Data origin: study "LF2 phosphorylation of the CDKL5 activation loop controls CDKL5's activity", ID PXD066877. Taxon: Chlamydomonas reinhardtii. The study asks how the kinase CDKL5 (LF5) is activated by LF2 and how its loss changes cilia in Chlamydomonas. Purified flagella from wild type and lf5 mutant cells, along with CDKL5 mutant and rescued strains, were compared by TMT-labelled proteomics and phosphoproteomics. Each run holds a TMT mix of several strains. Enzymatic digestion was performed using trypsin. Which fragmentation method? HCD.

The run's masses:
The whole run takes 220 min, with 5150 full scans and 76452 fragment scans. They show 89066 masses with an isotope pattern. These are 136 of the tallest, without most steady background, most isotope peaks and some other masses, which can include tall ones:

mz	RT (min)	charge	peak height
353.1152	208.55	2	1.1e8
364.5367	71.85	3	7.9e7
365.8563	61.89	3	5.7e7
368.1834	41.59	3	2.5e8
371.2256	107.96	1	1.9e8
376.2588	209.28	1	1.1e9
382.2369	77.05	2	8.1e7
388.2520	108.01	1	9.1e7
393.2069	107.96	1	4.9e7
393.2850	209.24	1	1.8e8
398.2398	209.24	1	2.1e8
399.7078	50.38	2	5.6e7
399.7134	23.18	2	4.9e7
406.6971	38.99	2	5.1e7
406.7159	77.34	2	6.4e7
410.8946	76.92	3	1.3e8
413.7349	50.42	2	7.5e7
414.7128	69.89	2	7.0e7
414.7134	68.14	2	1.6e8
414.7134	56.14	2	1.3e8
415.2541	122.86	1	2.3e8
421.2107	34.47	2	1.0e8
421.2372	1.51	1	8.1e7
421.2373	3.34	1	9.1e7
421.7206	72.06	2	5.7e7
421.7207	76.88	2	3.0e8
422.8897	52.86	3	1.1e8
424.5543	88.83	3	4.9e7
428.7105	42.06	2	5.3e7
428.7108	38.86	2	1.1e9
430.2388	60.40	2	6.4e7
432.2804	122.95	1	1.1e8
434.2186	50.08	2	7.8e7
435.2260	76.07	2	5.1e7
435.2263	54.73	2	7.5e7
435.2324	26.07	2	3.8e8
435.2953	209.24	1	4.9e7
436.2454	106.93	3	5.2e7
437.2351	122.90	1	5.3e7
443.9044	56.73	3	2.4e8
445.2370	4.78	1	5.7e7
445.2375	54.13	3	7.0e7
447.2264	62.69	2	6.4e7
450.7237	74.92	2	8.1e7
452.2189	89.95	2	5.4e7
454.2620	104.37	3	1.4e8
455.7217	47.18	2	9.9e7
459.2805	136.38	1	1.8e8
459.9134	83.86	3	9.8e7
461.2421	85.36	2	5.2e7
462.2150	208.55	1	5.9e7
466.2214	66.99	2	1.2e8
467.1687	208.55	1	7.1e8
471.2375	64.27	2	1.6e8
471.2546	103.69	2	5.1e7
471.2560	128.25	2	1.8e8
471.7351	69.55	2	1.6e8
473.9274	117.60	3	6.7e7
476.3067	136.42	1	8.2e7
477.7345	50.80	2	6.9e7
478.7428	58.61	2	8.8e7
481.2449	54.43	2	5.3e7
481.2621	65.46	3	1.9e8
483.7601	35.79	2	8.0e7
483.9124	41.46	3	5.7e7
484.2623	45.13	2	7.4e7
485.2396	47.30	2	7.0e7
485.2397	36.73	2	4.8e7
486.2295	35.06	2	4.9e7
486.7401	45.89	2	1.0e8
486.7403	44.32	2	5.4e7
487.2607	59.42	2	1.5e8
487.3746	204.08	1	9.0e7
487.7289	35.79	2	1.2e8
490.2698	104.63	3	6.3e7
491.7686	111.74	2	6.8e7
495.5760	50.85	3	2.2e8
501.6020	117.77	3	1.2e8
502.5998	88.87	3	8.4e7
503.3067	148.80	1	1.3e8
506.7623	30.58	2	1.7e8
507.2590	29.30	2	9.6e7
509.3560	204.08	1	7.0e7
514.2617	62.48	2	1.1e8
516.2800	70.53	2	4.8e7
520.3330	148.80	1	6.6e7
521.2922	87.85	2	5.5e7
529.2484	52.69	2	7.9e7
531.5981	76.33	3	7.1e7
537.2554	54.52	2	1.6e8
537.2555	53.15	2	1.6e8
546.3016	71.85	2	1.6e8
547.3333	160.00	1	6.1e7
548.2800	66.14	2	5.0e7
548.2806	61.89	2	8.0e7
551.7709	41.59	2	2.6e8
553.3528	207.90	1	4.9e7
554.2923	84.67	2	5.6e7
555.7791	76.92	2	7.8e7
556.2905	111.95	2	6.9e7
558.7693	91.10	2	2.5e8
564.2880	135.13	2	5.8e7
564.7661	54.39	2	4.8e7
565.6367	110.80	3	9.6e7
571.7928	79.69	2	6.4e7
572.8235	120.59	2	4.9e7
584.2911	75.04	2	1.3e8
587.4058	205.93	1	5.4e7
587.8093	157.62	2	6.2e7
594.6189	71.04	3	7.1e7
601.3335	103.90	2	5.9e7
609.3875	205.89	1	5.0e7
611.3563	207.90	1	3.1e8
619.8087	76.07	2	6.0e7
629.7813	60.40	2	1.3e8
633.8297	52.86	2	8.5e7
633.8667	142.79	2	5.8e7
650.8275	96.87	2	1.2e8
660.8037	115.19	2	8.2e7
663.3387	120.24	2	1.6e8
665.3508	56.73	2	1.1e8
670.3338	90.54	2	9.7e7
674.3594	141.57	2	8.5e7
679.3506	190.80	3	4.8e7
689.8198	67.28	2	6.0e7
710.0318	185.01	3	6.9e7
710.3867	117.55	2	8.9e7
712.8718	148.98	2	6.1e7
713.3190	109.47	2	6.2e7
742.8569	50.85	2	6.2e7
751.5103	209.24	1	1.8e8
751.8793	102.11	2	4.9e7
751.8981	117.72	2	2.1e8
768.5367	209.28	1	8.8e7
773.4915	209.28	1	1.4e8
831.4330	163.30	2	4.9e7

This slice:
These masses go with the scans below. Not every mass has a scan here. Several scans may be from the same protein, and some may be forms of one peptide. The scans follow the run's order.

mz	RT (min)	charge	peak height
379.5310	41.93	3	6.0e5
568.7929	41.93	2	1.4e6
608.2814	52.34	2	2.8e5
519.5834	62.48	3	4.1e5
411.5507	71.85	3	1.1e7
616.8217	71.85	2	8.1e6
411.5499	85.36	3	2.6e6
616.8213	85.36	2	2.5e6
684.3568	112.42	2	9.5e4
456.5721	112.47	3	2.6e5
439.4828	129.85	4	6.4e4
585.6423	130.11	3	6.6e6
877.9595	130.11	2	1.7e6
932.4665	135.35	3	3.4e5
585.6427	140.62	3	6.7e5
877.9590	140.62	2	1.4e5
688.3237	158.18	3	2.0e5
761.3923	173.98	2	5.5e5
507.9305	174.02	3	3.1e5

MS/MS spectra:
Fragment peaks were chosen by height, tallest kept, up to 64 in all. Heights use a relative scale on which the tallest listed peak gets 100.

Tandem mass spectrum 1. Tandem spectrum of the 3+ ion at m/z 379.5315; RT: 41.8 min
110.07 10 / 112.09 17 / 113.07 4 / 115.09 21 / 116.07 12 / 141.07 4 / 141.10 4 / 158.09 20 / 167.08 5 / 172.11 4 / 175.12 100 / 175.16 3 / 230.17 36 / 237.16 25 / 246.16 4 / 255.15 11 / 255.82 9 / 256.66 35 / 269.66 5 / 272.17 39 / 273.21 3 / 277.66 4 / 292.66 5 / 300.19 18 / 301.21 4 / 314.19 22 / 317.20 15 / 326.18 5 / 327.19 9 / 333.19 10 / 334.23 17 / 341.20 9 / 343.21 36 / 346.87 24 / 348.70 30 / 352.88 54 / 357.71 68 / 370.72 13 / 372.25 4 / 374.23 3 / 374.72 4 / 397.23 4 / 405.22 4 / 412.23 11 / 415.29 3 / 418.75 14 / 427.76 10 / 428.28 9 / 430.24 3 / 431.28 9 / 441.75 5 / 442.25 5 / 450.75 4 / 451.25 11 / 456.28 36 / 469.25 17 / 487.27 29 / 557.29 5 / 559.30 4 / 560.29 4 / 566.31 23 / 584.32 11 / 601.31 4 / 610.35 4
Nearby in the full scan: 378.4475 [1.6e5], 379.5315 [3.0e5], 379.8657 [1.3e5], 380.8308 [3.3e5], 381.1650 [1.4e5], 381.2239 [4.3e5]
Matched peaks: 175.12 y1 +R, 246.16 y2 +A, 343.21 y3 +P, 172.11 y3++, 317.20 b1 +[TMT6plex]-S, 237.16 b2++ +R, 314.19 b4++ +PG, 158.09 y1-NH3, 326.18 y3-NH3, 412.23 y4-H3PO4, 469.25 y5-H3PO4, 566.31 y6-H3PO4, 456.28 b2-NH3, 610.35 b4-NH3, 348.70 b5-H3PO4++, 397.23 b6-H3PO4++, 346.87 precursor-H3PO4+++, 112.09 imm. R-NH3, 230.17 cleaved tag
Call: [TMT6plex]-SRPGS[Phospho]PAR (99%)
From: EF-hand domain-containing protein (CHLRE_03g175550v5, A0A2K3DXC7)

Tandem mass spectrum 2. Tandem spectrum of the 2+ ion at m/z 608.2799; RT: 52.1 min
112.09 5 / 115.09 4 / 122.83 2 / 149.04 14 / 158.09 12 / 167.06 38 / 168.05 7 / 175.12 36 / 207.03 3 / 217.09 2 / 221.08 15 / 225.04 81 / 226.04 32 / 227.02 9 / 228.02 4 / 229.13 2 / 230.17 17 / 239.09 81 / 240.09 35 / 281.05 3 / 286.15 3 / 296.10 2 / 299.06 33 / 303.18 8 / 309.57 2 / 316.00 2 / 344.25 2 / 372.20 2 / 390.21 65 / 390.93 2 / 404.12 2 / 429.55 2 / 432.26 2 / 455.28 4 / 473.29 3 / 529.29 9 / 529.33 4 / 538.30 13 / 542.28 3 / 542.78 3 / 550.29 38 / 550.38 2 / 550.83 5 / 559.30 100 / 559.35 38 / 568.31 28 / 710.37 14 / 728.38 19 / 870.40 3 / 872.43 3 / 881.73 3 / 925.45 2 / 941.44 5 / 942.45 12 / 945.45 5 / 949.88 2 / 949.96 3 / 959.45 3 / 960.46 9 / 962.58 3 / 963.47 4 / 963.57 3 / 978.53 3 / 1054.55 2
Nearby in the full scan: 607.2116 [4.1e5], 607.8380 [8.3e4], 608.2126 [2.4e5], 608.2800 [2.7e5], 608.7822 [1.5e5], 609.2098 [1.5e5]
Matched peaks: -
Call: unassigned

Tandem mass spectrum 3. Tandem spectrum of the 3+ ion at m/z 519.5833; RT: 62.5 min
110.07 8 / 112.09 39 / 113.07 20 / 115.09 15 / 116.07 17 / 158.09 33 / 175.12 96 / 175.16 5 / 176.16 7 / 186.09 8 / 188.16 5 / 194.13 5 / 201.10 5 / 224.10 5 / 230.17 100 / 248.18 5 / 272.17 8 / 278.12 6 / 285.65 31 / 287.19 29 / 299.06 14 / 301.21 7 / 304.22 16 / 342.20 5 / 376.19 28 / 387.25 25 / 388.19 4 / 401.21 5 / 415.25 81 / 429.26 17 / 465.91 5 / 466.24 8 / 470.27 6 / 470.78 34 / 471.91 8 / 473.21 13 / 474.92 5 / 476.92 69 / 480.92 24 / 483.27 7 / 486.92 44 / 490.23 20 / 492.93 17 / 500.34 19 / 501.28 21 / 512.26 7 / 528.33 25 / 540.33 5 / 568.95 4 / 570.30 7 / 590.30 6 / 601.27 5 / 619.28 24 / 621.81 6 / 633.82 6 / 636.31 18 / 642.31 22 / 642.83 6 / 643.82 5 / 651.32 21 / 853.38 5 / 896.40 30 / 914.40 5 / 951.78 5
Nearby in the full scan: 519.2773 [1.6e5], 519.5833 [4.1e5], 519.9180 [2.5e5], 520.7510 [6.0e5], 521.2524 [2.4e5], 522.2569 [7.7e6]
Matched peaks: 175.12 y1 +R, 376.19 y4 +GGS, 490.23 y5 +N, 619.28 y6 +E, 388.19 y7++ +R, 287.19 b1 +[TMT6plex]-G, 415.25 b2 +Q, 528.33 b3 +L, 158.09 y1-NH3, 473.21 y5-NH3, 601.27 y6-H2O, 642.83 b11-H3PO4++, 387.25 a2, 500.34 a3, 486.92 precursor-H3PO4+++, 112.09 imm. R-NH3, 230.17 cleaved tag
Call: [TMT6plex]-GQLSS[Phospho]RENGGSR (60%); else [TMT6plex]-GQLS[Phospho]SRENGGSR (40%)
The site of the modification is ambiguous.
From: Tetratricopeptide repeat protein 29 (p44, A9ZPM1)

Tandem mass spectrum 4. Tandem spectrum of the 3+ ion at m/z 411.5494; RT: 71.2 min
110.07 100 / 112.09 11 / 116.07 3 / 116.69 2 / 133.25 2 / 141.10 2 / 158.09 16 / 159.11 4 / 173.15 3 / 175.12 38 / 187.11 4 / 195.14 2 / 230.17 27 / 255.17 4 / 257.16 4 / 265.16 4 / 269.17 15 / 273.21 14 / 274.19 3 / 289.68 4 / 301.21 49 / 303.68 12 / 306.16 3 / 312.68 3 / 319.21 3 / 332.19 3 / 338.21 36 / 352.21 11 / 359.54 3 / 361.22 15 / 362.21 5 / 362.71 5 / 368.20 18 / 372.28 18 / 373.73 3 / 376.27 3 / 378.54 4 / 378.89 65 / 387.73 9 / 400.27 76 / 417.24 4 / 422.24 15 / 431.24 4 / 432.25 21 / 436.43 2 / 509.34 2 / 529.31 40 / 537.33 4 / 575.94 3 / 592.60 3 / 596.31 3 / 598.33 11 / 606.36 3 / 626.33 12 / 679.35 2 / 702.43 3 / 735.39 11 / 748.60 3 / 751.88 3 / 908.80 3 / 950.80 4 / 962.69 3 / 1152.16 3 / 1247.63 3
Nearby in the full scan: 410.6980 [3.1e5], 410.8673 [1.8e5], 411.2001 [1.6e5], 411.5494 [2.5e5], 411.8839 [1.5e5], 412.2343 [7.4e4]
Matched peaks: 175.12 y1 +R, 274.19 y2 +V, 361.22 y3 +S, 432.25 y4 +A, 529.31 y5 +P, 265.16 y5++, 301.21 b1 +[TMT6plex]-A, 400.27 b2 +V, 537.33 b3 +H, 269.17 b3++, 158.09 y1-NH3, 257.16 y2-NH3, 598.33 y6-H3PO4, 735.39 y7-H3PO4, 368.20 y7-H3PO4++, 606.36 b4-H3PO4, 303.68 b4-H3PO4++, 352.21 b5-H3PO4++, 387.73 b6-H3PO4++, 431.24 b7-H3PO4++, 273.21 a1, 372.28 a2, 509.34 a3, 378.89 precursor-H3PO4+++, 159.11 internal SV-CO, 187.11 internal SV, 110.07 imm. H, 112.09 imm. R-NH3, 230.17 cleaved tag
Call: [TMT6plex]-AVHS[Phospho]PASVR (99%)
From: Uncharacterized protein (CHLRE_10g458600v5, A0A2K3DBQ1)

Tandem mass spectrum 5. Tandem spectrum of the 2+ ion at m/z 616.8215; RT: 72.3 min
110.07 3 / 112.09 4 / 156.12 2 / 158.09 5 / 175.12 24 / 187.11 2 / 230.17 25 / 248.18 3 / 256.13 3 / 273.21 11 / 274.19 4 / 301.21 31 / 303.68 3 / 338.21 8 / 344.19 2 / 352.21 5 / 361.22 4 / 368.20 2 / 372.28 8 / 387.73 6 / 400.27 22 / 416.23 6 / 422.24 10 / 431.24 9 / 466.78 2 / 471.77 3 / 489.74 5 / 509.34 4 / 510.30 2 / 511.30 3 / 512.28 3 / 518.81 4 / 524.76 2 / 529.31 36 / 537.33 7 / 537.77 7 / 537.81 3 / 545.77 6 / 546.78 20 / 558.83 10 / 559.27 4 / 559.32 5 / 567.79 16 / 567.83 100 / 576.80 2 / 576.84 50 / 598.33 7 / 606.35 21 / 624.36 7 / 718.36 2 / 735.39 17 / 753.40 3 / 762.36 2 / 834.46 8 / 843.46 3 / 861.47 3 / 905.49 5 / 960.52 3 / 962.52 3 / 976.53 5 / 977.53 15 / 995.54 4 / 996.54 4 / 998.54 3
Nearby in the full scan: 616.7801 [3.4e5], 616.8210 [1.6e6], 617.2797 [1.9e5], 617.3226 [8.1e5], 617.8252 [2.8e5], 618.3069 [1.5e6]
The same neutral mass as scan 4, at another charge. Recurring here: that scan's b1, b2, b3, y1, y2, y3 and y5.
Matched peaks: 175.12 y1 +R, 274.19 y2 +V, 361.22 y3 +S, 529.31 y5 +PA, 301.21 b1 +[TMT6plex]-A, 400.27 b2 +V, 537.33 b3 +H, 158.09 y1-NH3, 344.19 y3-NH3, 511.30 y5-H2O, 512.28 y5-NH3, 598.33 y6-H3PO4, 735.39 y7-H3PO4, 368.20 y7-H3PO4++, 834.46 y8-H3PO4, 606.35 b4-H3PO4, 303.68 b4-H3PO4++, 352.21 b5-H3PO4++, 387.73 b6-H3PO4++, 861.47 b7-H3PO4, 431.24 b7-H3PO4++, 273.21 a1, 372.28 a2, 509.34 a3, 567.83 precursor-H3PO4++, 187.11 internal SV, 256.13 internal PAS, 110.07 imm. H, 112.09 imm. R-NH3, 230.17 cleaved tag
Call: [TMT6plex]-AVHS[Phospho]PASVR (99%)
From: Uncharacterized protein (CHLRE_10g458600v5, A0A2K3DBQ1)

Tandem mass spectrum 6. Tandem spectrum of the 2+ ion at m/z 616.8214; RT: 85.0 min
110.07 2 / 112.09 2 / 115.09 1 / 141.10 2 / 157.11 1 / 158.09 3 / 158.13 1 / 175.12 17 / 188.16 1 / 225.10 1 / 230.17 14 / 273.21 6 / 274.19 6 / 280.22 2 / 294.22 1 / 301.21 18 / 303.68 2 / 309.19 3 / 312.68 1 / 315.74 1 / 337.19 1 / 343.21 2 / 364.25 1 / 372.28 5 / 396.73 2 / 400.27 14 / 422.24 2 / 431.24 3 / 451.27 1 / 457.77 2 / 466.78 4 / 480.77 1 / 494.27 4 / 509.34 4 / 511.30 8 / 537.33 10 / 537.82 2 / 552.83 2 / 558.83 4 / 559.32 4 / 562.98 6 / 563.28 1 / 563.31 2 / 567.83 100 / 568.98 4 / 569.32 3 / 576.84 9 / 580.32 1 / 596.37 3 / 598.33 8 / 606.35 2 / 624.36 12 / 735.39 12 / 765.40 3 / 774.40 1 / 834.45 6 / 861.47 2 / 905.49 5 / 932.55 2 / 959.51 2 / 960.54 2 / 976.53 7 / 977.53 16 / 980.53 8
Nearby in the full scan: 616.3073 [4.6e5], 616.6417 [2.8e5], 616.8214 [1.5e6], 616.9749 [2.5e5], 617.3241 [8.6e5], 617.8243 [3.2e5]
The same precursor as scan 5, but 13 min later. A modification may sit on another residue here, which would move the fragments between the two sites. The peaks in common include scan 5's b1, b2, b3, y1 and y2.
Matched peaks: 175.12 y1 +R, 274.19 y2 +V, 301.21 b1 +[TMT6plex]-A, 400.27 b2 +V, 537.33 b3 +H, 624.36 b4 +S, 312.68 b4++, 396.73 b6++ +PA, 157.11 y1-H2O, 158.09 y1-NH3, 343.21 y3-H3PO4, 511.30 y5-H3PO4, 598.33 y6-H3PO4, 735.39 y7-H3PO4, 834.45 y8-H3PO4, 606.35 b4-H2O, 303.68 b4-H2O++, 861.47 b7-H3PO4, 431.24 b7-H3PO4++, 960.54 b8-H3PO4, 480.77 b8-H3PO4++, 273.21 a1, 372.28 a2, 509.34 a3, 596.37 a4, 567.83 precursor-H3PO4++, 225.10 internal HS, 110.07 imm. H, 112.09 imm. R-NH3, 230.17 cleaved tag
Call: [TMT6plex]-AVHSPAS[Phospho]VR (99%)
From: Uncharacterized protein (CHLRE_10g458600v5, A0A2K3DBQ1)

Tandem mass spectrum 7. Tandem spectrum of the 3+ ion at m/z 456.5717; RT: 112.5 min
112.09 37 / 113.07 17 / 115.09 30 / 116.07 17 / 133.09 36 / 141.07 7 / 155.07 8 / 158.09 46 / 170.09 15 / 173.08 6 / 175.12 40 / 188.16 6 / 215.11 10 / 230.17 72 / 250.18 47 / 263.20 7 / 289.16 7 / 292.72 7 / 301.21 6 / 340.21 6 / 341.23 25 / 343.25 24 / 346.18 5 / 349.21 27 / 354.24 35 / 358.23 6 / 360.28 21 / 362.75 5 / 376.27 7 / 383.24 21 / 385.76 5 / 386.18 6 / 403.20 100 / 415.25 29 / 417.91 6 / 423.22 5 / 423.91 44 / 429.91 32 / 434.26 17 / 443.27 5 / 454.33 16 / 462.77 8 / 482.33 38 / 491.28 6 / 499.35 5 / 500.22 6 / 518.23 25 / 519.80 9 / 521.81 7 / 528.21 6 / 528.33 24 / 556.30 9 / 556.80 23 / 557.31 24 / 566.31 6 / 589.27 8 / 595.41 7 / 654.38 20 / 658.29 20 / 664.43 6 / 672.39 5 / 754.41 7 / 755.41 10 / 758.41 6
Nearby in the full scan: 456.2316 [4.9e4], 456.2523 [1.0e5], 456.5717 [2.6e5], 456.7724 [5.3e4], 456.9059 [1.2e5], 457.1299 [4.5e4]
Matched peaks: 175.12 y1 +R, 289.16 y3 +GG, 346.18 y4 +G, 403.20 y5 +G, 518.23 y6 +D, 589.27 y7 +A, 343.25 b1 +[TMT6plex]-L, 499.35 b2 +R, 250.18 b2++, 158.09 y1-NH3, 215.11 y2-NH3, 386.18 y5-NH3, 500.22 y6-H2O, 658.29 y8-H3PO4, 482.33 b2-NH3, 595.41 b3-NH3, 341.23 b4-H3PO4++, 434.26 b6-H3PO4++, 462.77 b7-H3PO4++, 491.28 b8-H3PO4++, 519.80 b9-H3PO4++, 423.91 precursor-H3PO4+++, 112.09 imm. R-NH3, 230.17 cleaved tag
Call: [TMT6plex]-LRIS[Phospho]ADGGGGR (99%)
From: Uncharacterized protein (CHLRE_10g443600v5, A0A2K3DAN4)

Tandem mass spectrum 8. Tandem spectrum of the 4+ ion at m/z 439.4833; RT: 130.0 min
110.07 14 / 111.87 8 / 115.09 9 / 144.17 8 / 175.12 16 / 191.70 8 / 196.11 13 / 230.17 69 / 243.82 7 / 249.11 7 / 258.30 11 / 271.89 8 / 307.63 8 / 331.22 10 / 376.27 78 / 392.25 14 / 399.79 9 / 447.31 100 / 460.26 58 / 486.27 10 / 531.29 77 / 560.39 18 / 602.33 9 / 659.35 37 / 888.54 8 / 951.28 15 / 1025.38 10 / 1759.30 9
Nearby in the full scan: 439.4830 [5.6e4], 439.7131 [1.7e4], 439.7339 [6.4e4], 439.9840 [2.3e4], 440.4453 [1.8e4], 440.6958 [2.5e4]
Matched peaks: 376.27 y1 +K[TMT6plex], 447.31 y2 +A, 560.39 y3 +L, 331.22 b1 +[TMT6plex]-T, 460.26 b2 +E, 531.29 b3 +A, 602.33 b4 +A, 659.35 b5 +G, 392.25 y6-H3PO4++, 230.17 cleaved tag
Call: [TMT6plex]-TEAAGASGGS[Phospho]PLAK[TMT6plex] (95%)
From: Uncharacterized protein (CHLRE_10g458600v5, A0A2K3DBQ1)

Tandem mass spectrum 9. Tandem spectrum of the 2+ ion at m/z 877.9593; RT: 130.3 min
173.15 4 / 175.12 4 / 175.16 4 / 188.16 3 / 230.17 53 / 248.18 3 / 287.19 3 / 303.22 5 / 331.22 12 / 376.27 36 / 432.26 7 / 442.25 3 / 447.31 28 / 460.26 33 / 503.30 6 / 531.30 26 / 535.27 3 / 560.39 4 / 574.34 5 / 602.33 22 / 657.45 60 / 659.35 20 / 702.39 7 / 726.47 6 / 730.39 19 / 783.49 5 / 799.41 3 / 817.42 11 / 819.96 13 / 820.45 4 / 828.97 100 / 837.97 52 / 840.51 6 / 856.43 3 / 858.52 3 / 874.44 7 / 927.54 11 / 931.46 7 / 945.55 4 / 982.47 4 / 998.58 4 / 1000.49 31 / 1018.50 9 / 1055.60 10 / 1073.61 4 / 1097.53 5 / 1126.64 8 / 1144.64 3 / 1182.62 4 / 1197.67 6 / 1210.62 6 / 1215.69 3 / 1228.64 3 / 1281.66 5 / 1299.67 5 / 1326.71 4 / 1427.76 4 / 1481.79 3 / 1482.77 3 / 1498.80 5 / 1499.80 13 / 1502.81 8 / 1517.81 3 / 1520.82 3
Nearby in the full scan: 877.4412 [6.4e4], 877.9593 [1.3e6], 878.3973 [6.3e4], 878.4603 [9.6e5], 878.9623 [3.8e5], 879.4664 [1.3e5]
The same neutral mass as scan 8, in a different charge state and at about the same time. Recurring here: that scan's b1, b2, b3, b4, b5, y1, y2 and y3.
Matched peaks: 376.27 y1 +K[TMT6plex], 447.31 y2 +A, 560.39 y3 +L, 657.45 y4 +P, 331.22 b1 +[TMT6plex]-T, 460.26 b2 +E, 531.30 b3 +A, 602.33 b4 +A, 659.35 b5 +G, 730.39 b6 +A, 817.42 b7 +S, 874.44 b8 +G, 931.46 b9 +G, 726.47 y5-H3PO4, 783.49 y6-H3PO4, 840.51 y7-H3PO4, 927.54 y8-H3PO4, 998.58 y9-H3PO4, 1055.60 y10-H3PO4, 1126.64 y11-H3PO4, 1197.67 y12-H3PO4, 1326.71 y13-H3PO4, 442.25 b2-H2O, 799.41 b7-H2O, 856.43 b8-H2O, 1000.49 b10-H3PO4, 1097.53 b11-H3PO4, 1210.62 b12-H3PO4, 1281.66 b13-H3PO4, 303.22 a1, 432.26 a2, 503.30 a3, 574.34 a4, 702.39 a6, 828.97 precursor-H3PO4++, 230.17 cleaved tag
Call: [TMT6plex]-TEAAGASGGS[Phospho]PLAK[TMT6plex] (99%)
From: Uncharacterized protein (CHLRE_10g458600v5, A0A2K3DBQ1)

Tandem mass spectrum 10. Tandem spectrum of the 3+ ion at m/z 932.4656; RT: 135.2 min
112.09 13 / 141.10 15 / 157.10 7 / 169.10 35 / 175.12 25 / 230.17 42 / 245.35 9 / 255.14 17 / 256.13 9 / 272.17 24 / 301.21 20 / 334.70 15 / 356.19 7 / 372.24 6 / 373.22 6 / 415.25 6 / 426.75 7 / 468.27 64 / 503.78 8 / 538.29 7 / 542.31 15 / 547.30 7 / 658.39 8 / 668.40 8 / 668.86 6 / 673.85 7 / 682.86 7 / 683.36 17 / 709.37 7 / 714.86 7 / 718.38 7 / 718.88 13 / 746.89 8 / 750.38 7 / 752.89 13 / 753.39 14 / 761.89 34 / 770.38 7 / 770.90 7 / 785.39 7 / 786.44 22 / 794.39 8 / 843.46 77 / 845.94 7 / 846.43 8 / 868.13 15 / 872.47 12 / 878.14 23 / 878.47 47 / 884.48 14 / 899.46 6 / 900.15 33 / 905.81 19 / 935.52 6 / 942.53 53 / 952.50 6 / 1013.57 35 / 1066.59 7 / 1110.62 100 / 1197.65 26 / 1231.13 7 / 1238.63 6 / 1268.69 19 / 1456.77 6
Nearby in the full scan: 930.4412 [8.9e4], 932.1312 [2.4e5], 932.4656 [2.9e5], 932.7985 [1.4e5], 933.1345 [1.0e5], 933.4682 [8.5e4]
Matched peaks: -
Call: no reliable match

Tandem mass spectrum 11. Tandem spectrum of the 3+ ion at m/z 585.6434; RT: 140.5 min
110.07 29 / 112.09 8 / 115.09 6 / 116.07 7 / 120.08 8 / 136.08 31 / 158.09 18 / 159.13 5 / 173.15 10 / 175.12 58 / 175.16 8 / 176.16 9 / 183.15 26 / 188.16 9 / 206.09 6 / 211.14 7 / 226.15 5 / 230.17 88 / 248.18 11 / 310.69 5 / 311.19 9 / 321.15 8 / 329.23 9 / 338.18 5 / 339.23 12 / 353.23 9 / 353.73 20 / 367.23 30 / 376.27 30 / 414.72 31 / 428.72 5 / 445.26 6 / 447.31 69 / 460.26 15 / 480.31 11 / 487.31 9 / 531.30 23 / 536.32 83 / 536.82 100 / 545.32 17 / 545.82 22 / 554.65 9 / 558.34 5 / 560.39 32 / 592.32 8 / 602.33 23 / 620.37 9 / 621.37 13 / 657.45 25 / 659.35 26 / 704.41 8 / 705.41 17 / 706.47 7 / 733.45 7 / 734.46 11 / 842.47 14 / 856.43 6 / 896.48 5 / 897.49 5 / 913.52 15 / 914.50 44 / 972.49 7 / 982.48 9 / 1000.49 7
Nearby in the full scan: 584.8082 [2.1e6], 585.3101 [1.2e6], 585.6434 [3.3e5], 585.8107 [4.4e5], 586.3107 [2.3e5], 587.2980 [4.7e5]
The same neutral mass as scan 8, in a different charge state, but 10 min later. A modification may sit on another residue here, which would move the fragments between the two sites. Shared peaks include scan 8's b2, b3, b4, b5, y1, y2 and y3.
Matched peaks: 376.27 y1 +K[TMT6plex], 447.31 y2 +A, 560.39 y3 +L, 657.45 y4 +P, 329.23 y4++, 460.26 b2 +[TMT6plex]-TE, 531.30 b3 +A, 602.33 b4 +A, 659.35 b5 +G, 856.43 b8-H3PO4, 1000.49 b10-H3PO4, 230.17 cleaved tag
Call: [TMT6plex]-TEAAGAS[Phospho]GGSPLAK[TMT6plex] (80%); else [TMT6plex]-TEAAGASGGS[Phospho]PLAK[TMT6plex] (15%)
The site of the modification is ambiguous.
From: Uncharacterized protein (CHLRE_10g458600v5, A0A2K3DBQ1)

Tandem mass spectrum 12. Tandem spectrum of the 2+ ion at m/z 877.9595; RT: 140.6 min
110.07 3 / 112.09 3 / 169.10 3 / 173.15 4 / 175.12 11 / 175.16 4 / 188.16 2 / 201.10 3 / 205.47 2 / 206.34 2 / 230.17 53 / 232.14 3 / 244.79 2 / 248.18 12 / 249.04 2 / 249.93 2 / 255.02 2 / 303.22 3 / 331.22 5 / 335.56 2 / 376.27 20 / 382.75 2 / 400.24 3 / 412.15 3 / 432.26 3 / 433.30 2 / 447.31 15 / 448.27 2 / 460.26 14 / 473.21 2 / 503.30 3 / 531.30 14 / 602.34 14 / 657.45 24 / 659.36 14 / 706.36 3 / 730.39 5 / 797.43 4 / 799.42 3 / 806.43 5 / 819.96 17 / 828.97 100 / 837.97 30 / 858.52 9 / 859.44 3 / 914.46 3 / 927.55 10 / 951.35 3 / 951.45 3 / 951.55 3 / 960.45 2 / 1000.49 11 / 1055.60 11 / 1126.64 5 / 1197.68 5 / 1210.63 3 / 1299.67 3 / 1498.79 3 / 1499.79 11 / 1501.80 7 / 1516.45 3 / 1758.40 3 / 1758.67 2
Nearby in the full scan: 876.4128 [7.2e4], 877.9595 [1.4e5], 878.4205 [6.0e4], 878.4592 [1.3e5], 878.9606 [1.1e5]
Same neutral mass as scan 8, in a different charge state, but 11 min later. A modification may sit on another residue here, which would move the fragments between the two sites. Recurring here: that scan's b1, b2, b3, b4, b5, y1 and y2.
Matched peaks: 376.27 y1 +K[TMT6plex], 447.31 y2 +A, 657.45 y4 +PL, 858.52 y7 +GGS, 331.22 b1 +[TMT6plex]-T, 460.26 b2 +E, 531.30 b3 +A, 602.34 b4 +A, 659.36 b5 +G, 730.39 b6 +A, 927.55 y8-H3PO4, 1055.60 y10-H3PO4, 1126.64 y11-H3PO4, 1197.68 y12-H3PO4, 799.42 b7-H3PO4, 1000.49 b10-H3PO4, 1210.63 b12-H3PO4, 303.22 a1, 432.26 a2, 503.30 a3, 828.97 precursor-H3PO4++, 230.17 cleaved tag
Call: [TMT6plex]-TEAAGAS[Phospho]GGSPLAK[TMT6plex] (90%); else [TMT6plex]-TEAAGASGGS[Phospho]PLAK[TMT6plex] (10%)
The site of the modification is ambiguous.
From: Uncharacterized protein (CHLRE_10g458600v5, A0A2K3DBQ1)

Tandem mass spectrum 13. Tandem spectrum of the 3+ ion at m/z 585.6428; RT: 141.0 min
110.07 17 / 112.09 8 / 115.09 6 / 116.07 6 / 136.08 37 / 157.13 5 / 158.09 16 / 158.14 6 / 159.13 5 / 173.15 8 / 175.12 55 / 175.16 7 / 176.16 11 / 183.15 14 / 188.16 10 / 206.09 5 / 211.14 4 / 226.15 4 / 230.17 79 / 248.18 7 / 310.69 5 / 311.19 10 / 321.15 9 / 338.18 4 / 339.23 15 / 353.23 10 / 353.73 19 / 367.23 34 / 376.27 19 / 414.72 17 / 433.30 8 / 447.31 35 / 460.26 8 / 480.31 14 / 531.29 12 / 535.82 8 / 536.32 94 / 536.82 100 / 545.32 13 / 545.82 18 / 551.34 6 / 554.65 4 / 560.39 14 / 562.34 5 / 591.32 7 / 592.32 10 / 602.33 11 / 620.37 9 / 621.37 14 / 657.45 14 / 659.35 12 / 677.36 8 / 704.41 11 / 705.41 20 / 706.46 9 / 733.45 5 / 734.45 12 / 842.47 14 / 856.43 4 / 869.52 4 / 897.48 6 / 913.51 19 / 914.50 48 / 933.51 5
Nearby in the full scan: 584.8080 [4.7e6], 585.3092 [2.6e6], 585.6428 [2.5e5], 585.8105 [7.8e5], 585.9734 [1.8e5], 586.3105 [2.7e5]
The same neutral mass as scan 12, at another charge and at about the same time. A modification may sit on another residue here, which would move the fragments between the two sites. Shared peaks include that scan's b2, b3, b4, b5, y1, y2 and y4.
Matched peaks: 376.27 y1 +K[TMT6plex], 447.31 y2 +A, 560.39 y3 +L, 657.45 y4 +P, 460.26 b2 +[TMT6plex]-TE, 531.29 b3 +A, 602.33 b4 +A, 659.35 b5 +G, 856.43 b8-H2O, 230.17 cleaved tag
Call: [TMT6plex]-TEAAGASGGS[Phospho]PLAK[TMT6plex] (50%); else [TMT6plex]-TEAAGAS[Phospho]GGSPLAK[TMT6plex] (40%)
The site of the modification is ambiguous.
From: Uncharacterized protein (CHLRE_10g458600v5, A0A2K3DBQ1)

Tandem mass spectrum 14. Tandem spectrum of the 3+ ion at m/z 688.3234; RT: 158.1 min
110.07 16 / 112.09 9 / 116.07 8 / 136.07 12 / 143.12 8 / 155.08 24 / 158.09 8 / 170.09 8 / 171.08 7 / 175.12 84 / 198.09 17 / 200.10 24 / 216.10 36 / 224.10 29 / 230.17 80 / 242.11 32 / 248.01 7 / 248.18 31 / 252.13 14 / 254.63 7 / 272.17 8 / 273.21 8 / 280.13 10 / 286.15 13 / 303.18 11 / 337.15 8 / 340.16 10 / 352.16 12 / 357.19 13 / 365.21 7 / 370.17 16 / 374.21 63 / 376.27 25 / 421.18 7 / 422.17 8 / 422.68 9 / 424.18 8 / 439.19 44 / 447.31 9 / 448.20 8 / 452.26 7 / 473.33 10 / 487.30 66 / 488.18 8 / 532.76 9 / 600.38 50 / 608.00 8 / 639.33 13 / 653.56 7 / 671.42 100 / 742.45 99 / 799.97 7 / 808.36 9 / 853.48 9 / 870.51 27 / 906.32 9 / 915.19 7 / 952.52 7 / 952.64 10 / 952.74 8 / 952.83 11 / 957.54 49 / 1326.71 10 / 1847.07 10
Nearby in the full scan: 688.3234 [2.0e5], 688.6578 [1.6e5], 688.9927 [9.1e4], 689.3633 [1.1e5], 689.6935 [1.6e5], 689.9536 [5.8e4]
Matched peaks: 175.12 y1 +R, 303.18 y2 +Q, 374.21 y3 +A, 487.30 y4 +I, 600.38 y5 +L, 671.42 y6 +A, 742.45 y7 +A, 870.51 y8 +Q, 957.54 y9 +S, 1326.71 y13, 158.09 y1-NH3, 286.15 y2-NH3, 357.19 y3-NH3, 853.48 y8-NH3, 280.13 b3-H3PO4, 337.15 b4-H3PO4, 424.18 b5-H3PO4, 155.08 internal PG, 198.09 internal SQ-H2O, 200.10 internal QA, 216.10 internal SQ, 224.10 internal PGS-H2O, 242.11 internal PGS, 370.17 internal PGSQ, 112.09 imm. R-NH3
Call: [Acetyl]-AS[Phospho]PGSQSPGSQSQAALIAQR (80%); else [Acetyl]-ASPGSQS[Phospho]PGSQSQAALIAQR (15%)
The site of the modification is ambiguous.
From: EF-hand domain-containing protein (CHLRE_03g175550v5, A0A2K3DXC7)

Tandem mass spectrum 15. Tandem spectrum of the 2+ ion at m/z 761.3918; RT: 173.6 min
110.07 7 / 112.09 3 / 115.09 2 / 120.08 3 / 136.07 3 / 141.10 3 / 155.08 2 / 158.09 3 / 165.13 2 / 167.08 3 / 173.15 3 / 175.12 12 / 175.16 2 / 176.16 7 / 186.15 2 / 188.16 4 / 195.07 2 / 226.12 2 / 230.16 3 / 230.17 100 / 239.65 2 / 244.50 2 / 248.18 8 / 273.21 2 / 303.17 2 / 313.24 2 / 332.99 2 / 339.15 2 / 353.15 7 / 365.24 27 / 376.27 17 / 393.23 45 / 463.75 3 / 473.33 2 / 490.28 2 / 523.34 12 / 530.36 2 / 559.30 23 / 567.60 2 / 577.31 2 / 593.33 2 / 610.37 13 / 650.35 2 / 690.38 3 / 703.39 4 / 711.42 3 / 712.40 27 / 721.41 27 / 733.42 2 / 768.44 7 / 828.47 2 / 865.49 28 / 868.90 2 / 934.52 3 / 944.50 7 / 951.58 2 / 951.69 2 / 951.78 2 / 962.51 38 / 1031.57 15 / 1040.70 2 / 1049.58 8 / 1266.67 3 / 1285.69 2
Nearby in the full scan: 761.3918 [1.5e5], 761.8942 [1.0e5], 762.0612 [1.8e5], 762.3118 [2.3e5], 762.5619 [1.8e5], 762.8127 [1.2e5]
Matched peaks: 376.27 y1 +K[TMT6plex], 523.34 y2 +F, 610.37 y3 +S, 711.42 y4 +T, 768.44 y5 +G, 865.49 y6 +P, 393.23 b1 +[TMT6plex]-Y, 490.28 b2 +P, 934.52 y7-H3PO4, 1031.57 y8-H3PO4, 559.30 b3-H3PO4, 365.24 a1, 712.40 precursor-H3PO4++, 155.08 internal PG, 120.08 imm. F, 136.07 imm. Y, 230.17 cleaved tag
Call: [TMT6plex]-YPS[Phospho]PGTSFK[TMT6plex] (99%)
From: Uncharacterized protein (CHLRE_07g352500v5, A0A2K3DLD3)

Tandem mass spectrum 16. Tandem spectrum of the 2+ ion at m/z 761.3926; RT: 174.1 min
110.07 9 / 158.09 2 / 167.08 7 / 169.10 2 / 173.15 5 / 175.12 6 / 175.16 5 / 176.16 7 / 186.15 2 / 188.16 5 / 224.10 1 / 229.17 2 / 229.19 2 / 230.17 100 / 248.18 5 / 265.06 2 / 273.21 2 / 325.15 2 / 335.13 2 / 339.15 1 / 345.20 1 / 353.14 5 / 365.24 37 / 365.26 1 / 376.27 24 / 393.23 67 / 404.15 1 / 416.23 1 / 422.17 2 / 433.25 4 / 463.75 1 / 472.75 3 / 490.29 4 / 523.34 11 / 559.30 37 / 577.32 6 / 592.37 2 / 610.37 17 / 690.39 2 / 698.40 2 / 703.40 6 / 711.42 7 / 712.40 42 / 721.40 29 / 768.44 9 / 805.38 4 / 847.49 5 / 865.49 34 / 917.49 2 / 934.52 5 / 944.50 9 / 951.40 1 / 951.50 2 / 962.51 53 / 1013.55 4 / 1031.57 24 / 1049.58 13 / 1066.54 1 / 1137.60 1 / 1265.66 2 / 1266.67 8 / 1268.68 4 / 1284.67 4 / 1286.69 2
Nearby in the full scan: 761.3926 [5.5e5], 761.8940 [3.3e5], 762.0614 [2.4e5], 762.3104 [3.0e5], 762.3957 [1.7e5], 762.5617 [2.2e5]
The same precursor as scan 15. Recurring here: that scan's b1, b2, y1, y2, y3, y4, y5 and y6.
Matched peaks: 376.27 y1 +K[TMT6plex], 523.34 y2 +F, 610.37 y3 +S, 711.42 y4 +T, 768.44 y5 +G, 865.49 y6 +P, 433.25 y6++, 393.23 b1 +[TMT6plex]-Y, 490.29 b2 +P, 592.37 y3-H2O, 847.49 y6-H2O, 934.52 y7-H3PO4, 1031.57 y8-H3PO4, 559.30 b3-H3PO4, 365.24 a1, 712.40 precursor-H3PO4++, 265.06 internal PS[Phospho], 230.17 cleaved tag
Call: [TMT6plex]-YPS[Phospho]PGTSFK[TMT6plex] (99%)
From: Uncharacterized protein (CHLRE_07g352500v5, A0A2K3DLD3)

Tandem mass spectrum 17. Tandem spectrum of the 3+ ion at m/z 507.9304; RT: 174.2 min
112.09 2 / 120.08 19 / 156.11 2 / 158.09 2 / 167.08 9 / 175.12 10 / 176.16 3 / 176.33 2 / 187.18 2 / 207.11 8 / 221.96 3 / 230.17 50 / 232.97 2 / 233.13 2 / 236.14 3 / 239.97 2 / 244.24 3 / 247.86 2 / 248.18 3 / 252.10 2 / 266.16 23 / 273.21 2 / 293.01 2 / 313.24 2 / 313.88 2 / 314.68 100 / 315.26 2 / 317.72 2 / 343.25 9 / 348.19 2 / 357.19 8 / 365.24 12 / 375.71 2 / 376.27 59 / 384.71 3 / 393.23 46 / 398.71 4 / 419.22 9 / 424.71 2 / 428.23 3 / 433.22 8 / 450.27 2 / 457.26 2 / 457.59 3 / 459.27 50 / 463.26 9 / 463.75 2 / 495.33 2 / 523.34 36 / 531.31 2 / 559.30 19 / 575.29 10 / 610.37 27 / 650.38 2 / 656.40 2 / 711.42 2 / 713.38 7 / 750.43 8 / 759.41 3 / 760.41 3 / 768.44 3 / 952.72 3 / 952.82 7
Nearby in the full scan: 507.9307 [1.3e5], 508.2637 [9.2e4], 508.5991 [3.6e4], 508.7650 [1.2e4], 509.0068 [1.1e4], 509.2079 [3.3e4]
Same neutral mass as scan 15, at another charge. The peaks in common include that scan's b1, y1, y2, y3, y4 and y5.
Matched peaks: 376.27 y1 +K[TMT6plex], 523.34 y2 +F, 610.37 y3 +S, 711.42 y4 +T, 768.44 y5 +G, 393.23 b1 +[TMT6plex]-Y, 750.43 y5-H2O, 559.30 b3-H3PO4, 713.38 b5-H3PO4, 365.24 a1, 120.08 imm. F, 230.17 cleaved tag
Call: [TMT6plex]-YPS[Phospho]PGTSFK[TMT6plex] (99%)
From: Uncharacterized protein (CHLRE_07g352500v5, A0A2K3DLD3)

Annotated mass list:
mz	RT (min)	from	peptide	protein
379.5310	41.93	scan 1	[TMT6plex]-SRPGS[Phospho]PAR	EF-hand domain-containing protein (A0A2K3DXC7)
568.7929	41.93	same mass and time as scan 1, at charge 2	[TMT6plex]-SRPGS[Phospho]PAR	EF-hand domain-containing protein (A0A2K3DXC7)
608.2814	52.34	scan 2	unassigned	-
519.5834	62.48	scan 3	[TMT6plex]-GQLSS[Phospho]RENGGSR (site uncertain)	p44
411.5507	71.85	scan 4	[TMT6plex]-AVHS[Phospho]PASVR	Uncharacterized protein (A0A2K3DBQ1)
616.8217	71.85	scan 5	[TMT6plex]-AVHS[Phospho]PASVR	Uncharacterized protein (A0A2K3DBQ1)
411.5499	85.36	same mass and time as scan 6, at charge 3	[TMT6plex]-AVHSPAS[Phospho]VR	Uncharacterized protein (A0A2K3DBQ1)
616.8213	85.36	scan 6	[TMT6plex]-AVHSPAS[Phospho]VR	Uncharacterized protein (A0A2K3DBQ1)
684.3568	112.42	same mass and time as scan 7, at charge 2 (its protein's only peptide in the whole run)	[TMT6plex]-LRIS[Phospho]ADGGGGR	Uncharacterized protein (A0A2K3DAN4) (rests on one peptide)
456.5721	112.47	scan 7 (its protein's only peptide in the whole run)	[TMT6plex]-LRIS[Phospho]ADGGGGR	Uncharacterized protein (A0A2K3DAN4) (rests on one peptide)
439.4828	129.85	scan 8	[TMT6plex]-TEAAGASGGS[Phospho]PLAK[TMT6plex]	Uncharacterized protein (A0A2K3DBQ1)
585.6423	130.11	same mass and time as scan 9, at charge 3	[TMT6plex]-TEAAGASGGS[Phospho]PLAK[TMT6plex]	Uncharacterized protein (A0A2K3DBQ1)
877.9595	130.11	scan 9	[TMT6plex]-TEAAGASGGS[Phospho]PLAK[TMT6plex]	Uncharacterized protein (A0A2K3DBQ1)
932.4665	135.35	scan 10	unassigned	-
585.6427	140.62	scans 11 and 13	[TMT6plex]-TEAAGAS[Phospho]GGSPLAK[TMT6plex] (site uncertain)	Uncharacterized protein (A0A2K3DBQ1)
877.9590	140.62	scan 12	[TMT6plex]-TEAAGAS[Phospho]GGSPLAK[TMT6plex] (site uncertain)	Uncharacterized protein (A0A2K3DBQ1)
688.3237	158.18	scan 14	[Acetyl]-AS[Phospho]PGSQSPGSQSQAALIAQR (site uncertain)	EF-hand domain-containing protein (A0A2K3DXC7)
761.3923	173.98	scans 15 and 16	[TMT6plex]-YPS[Phospho]PGTSFK[TMT6plex]	Uncharacterized protein (A0A2K3DLD3)
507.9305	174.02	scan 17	[TMT6plex]-YPS[Phospho]PGTSFK[TMT6plex]	Uncharacterized protein (A0A2K3DLD3)

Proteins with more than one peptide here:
- Scans 1 and 14: 2 peptides of EF-hand domain-containing protein (CHLRE_03g175550v5, A0A2K3DXC7). These scans cover residues 2-21 and 1073-1080 of its 1793 residues.
- Scans 4, 5, 6, 8, 9, 11, 12 and 13: 2 peptides of Uncharacterized protein (CHLRE_10g458600v5, A0A2K3DBQ1). These scans cover residues 429-437 and 443-456 of its 458 residues.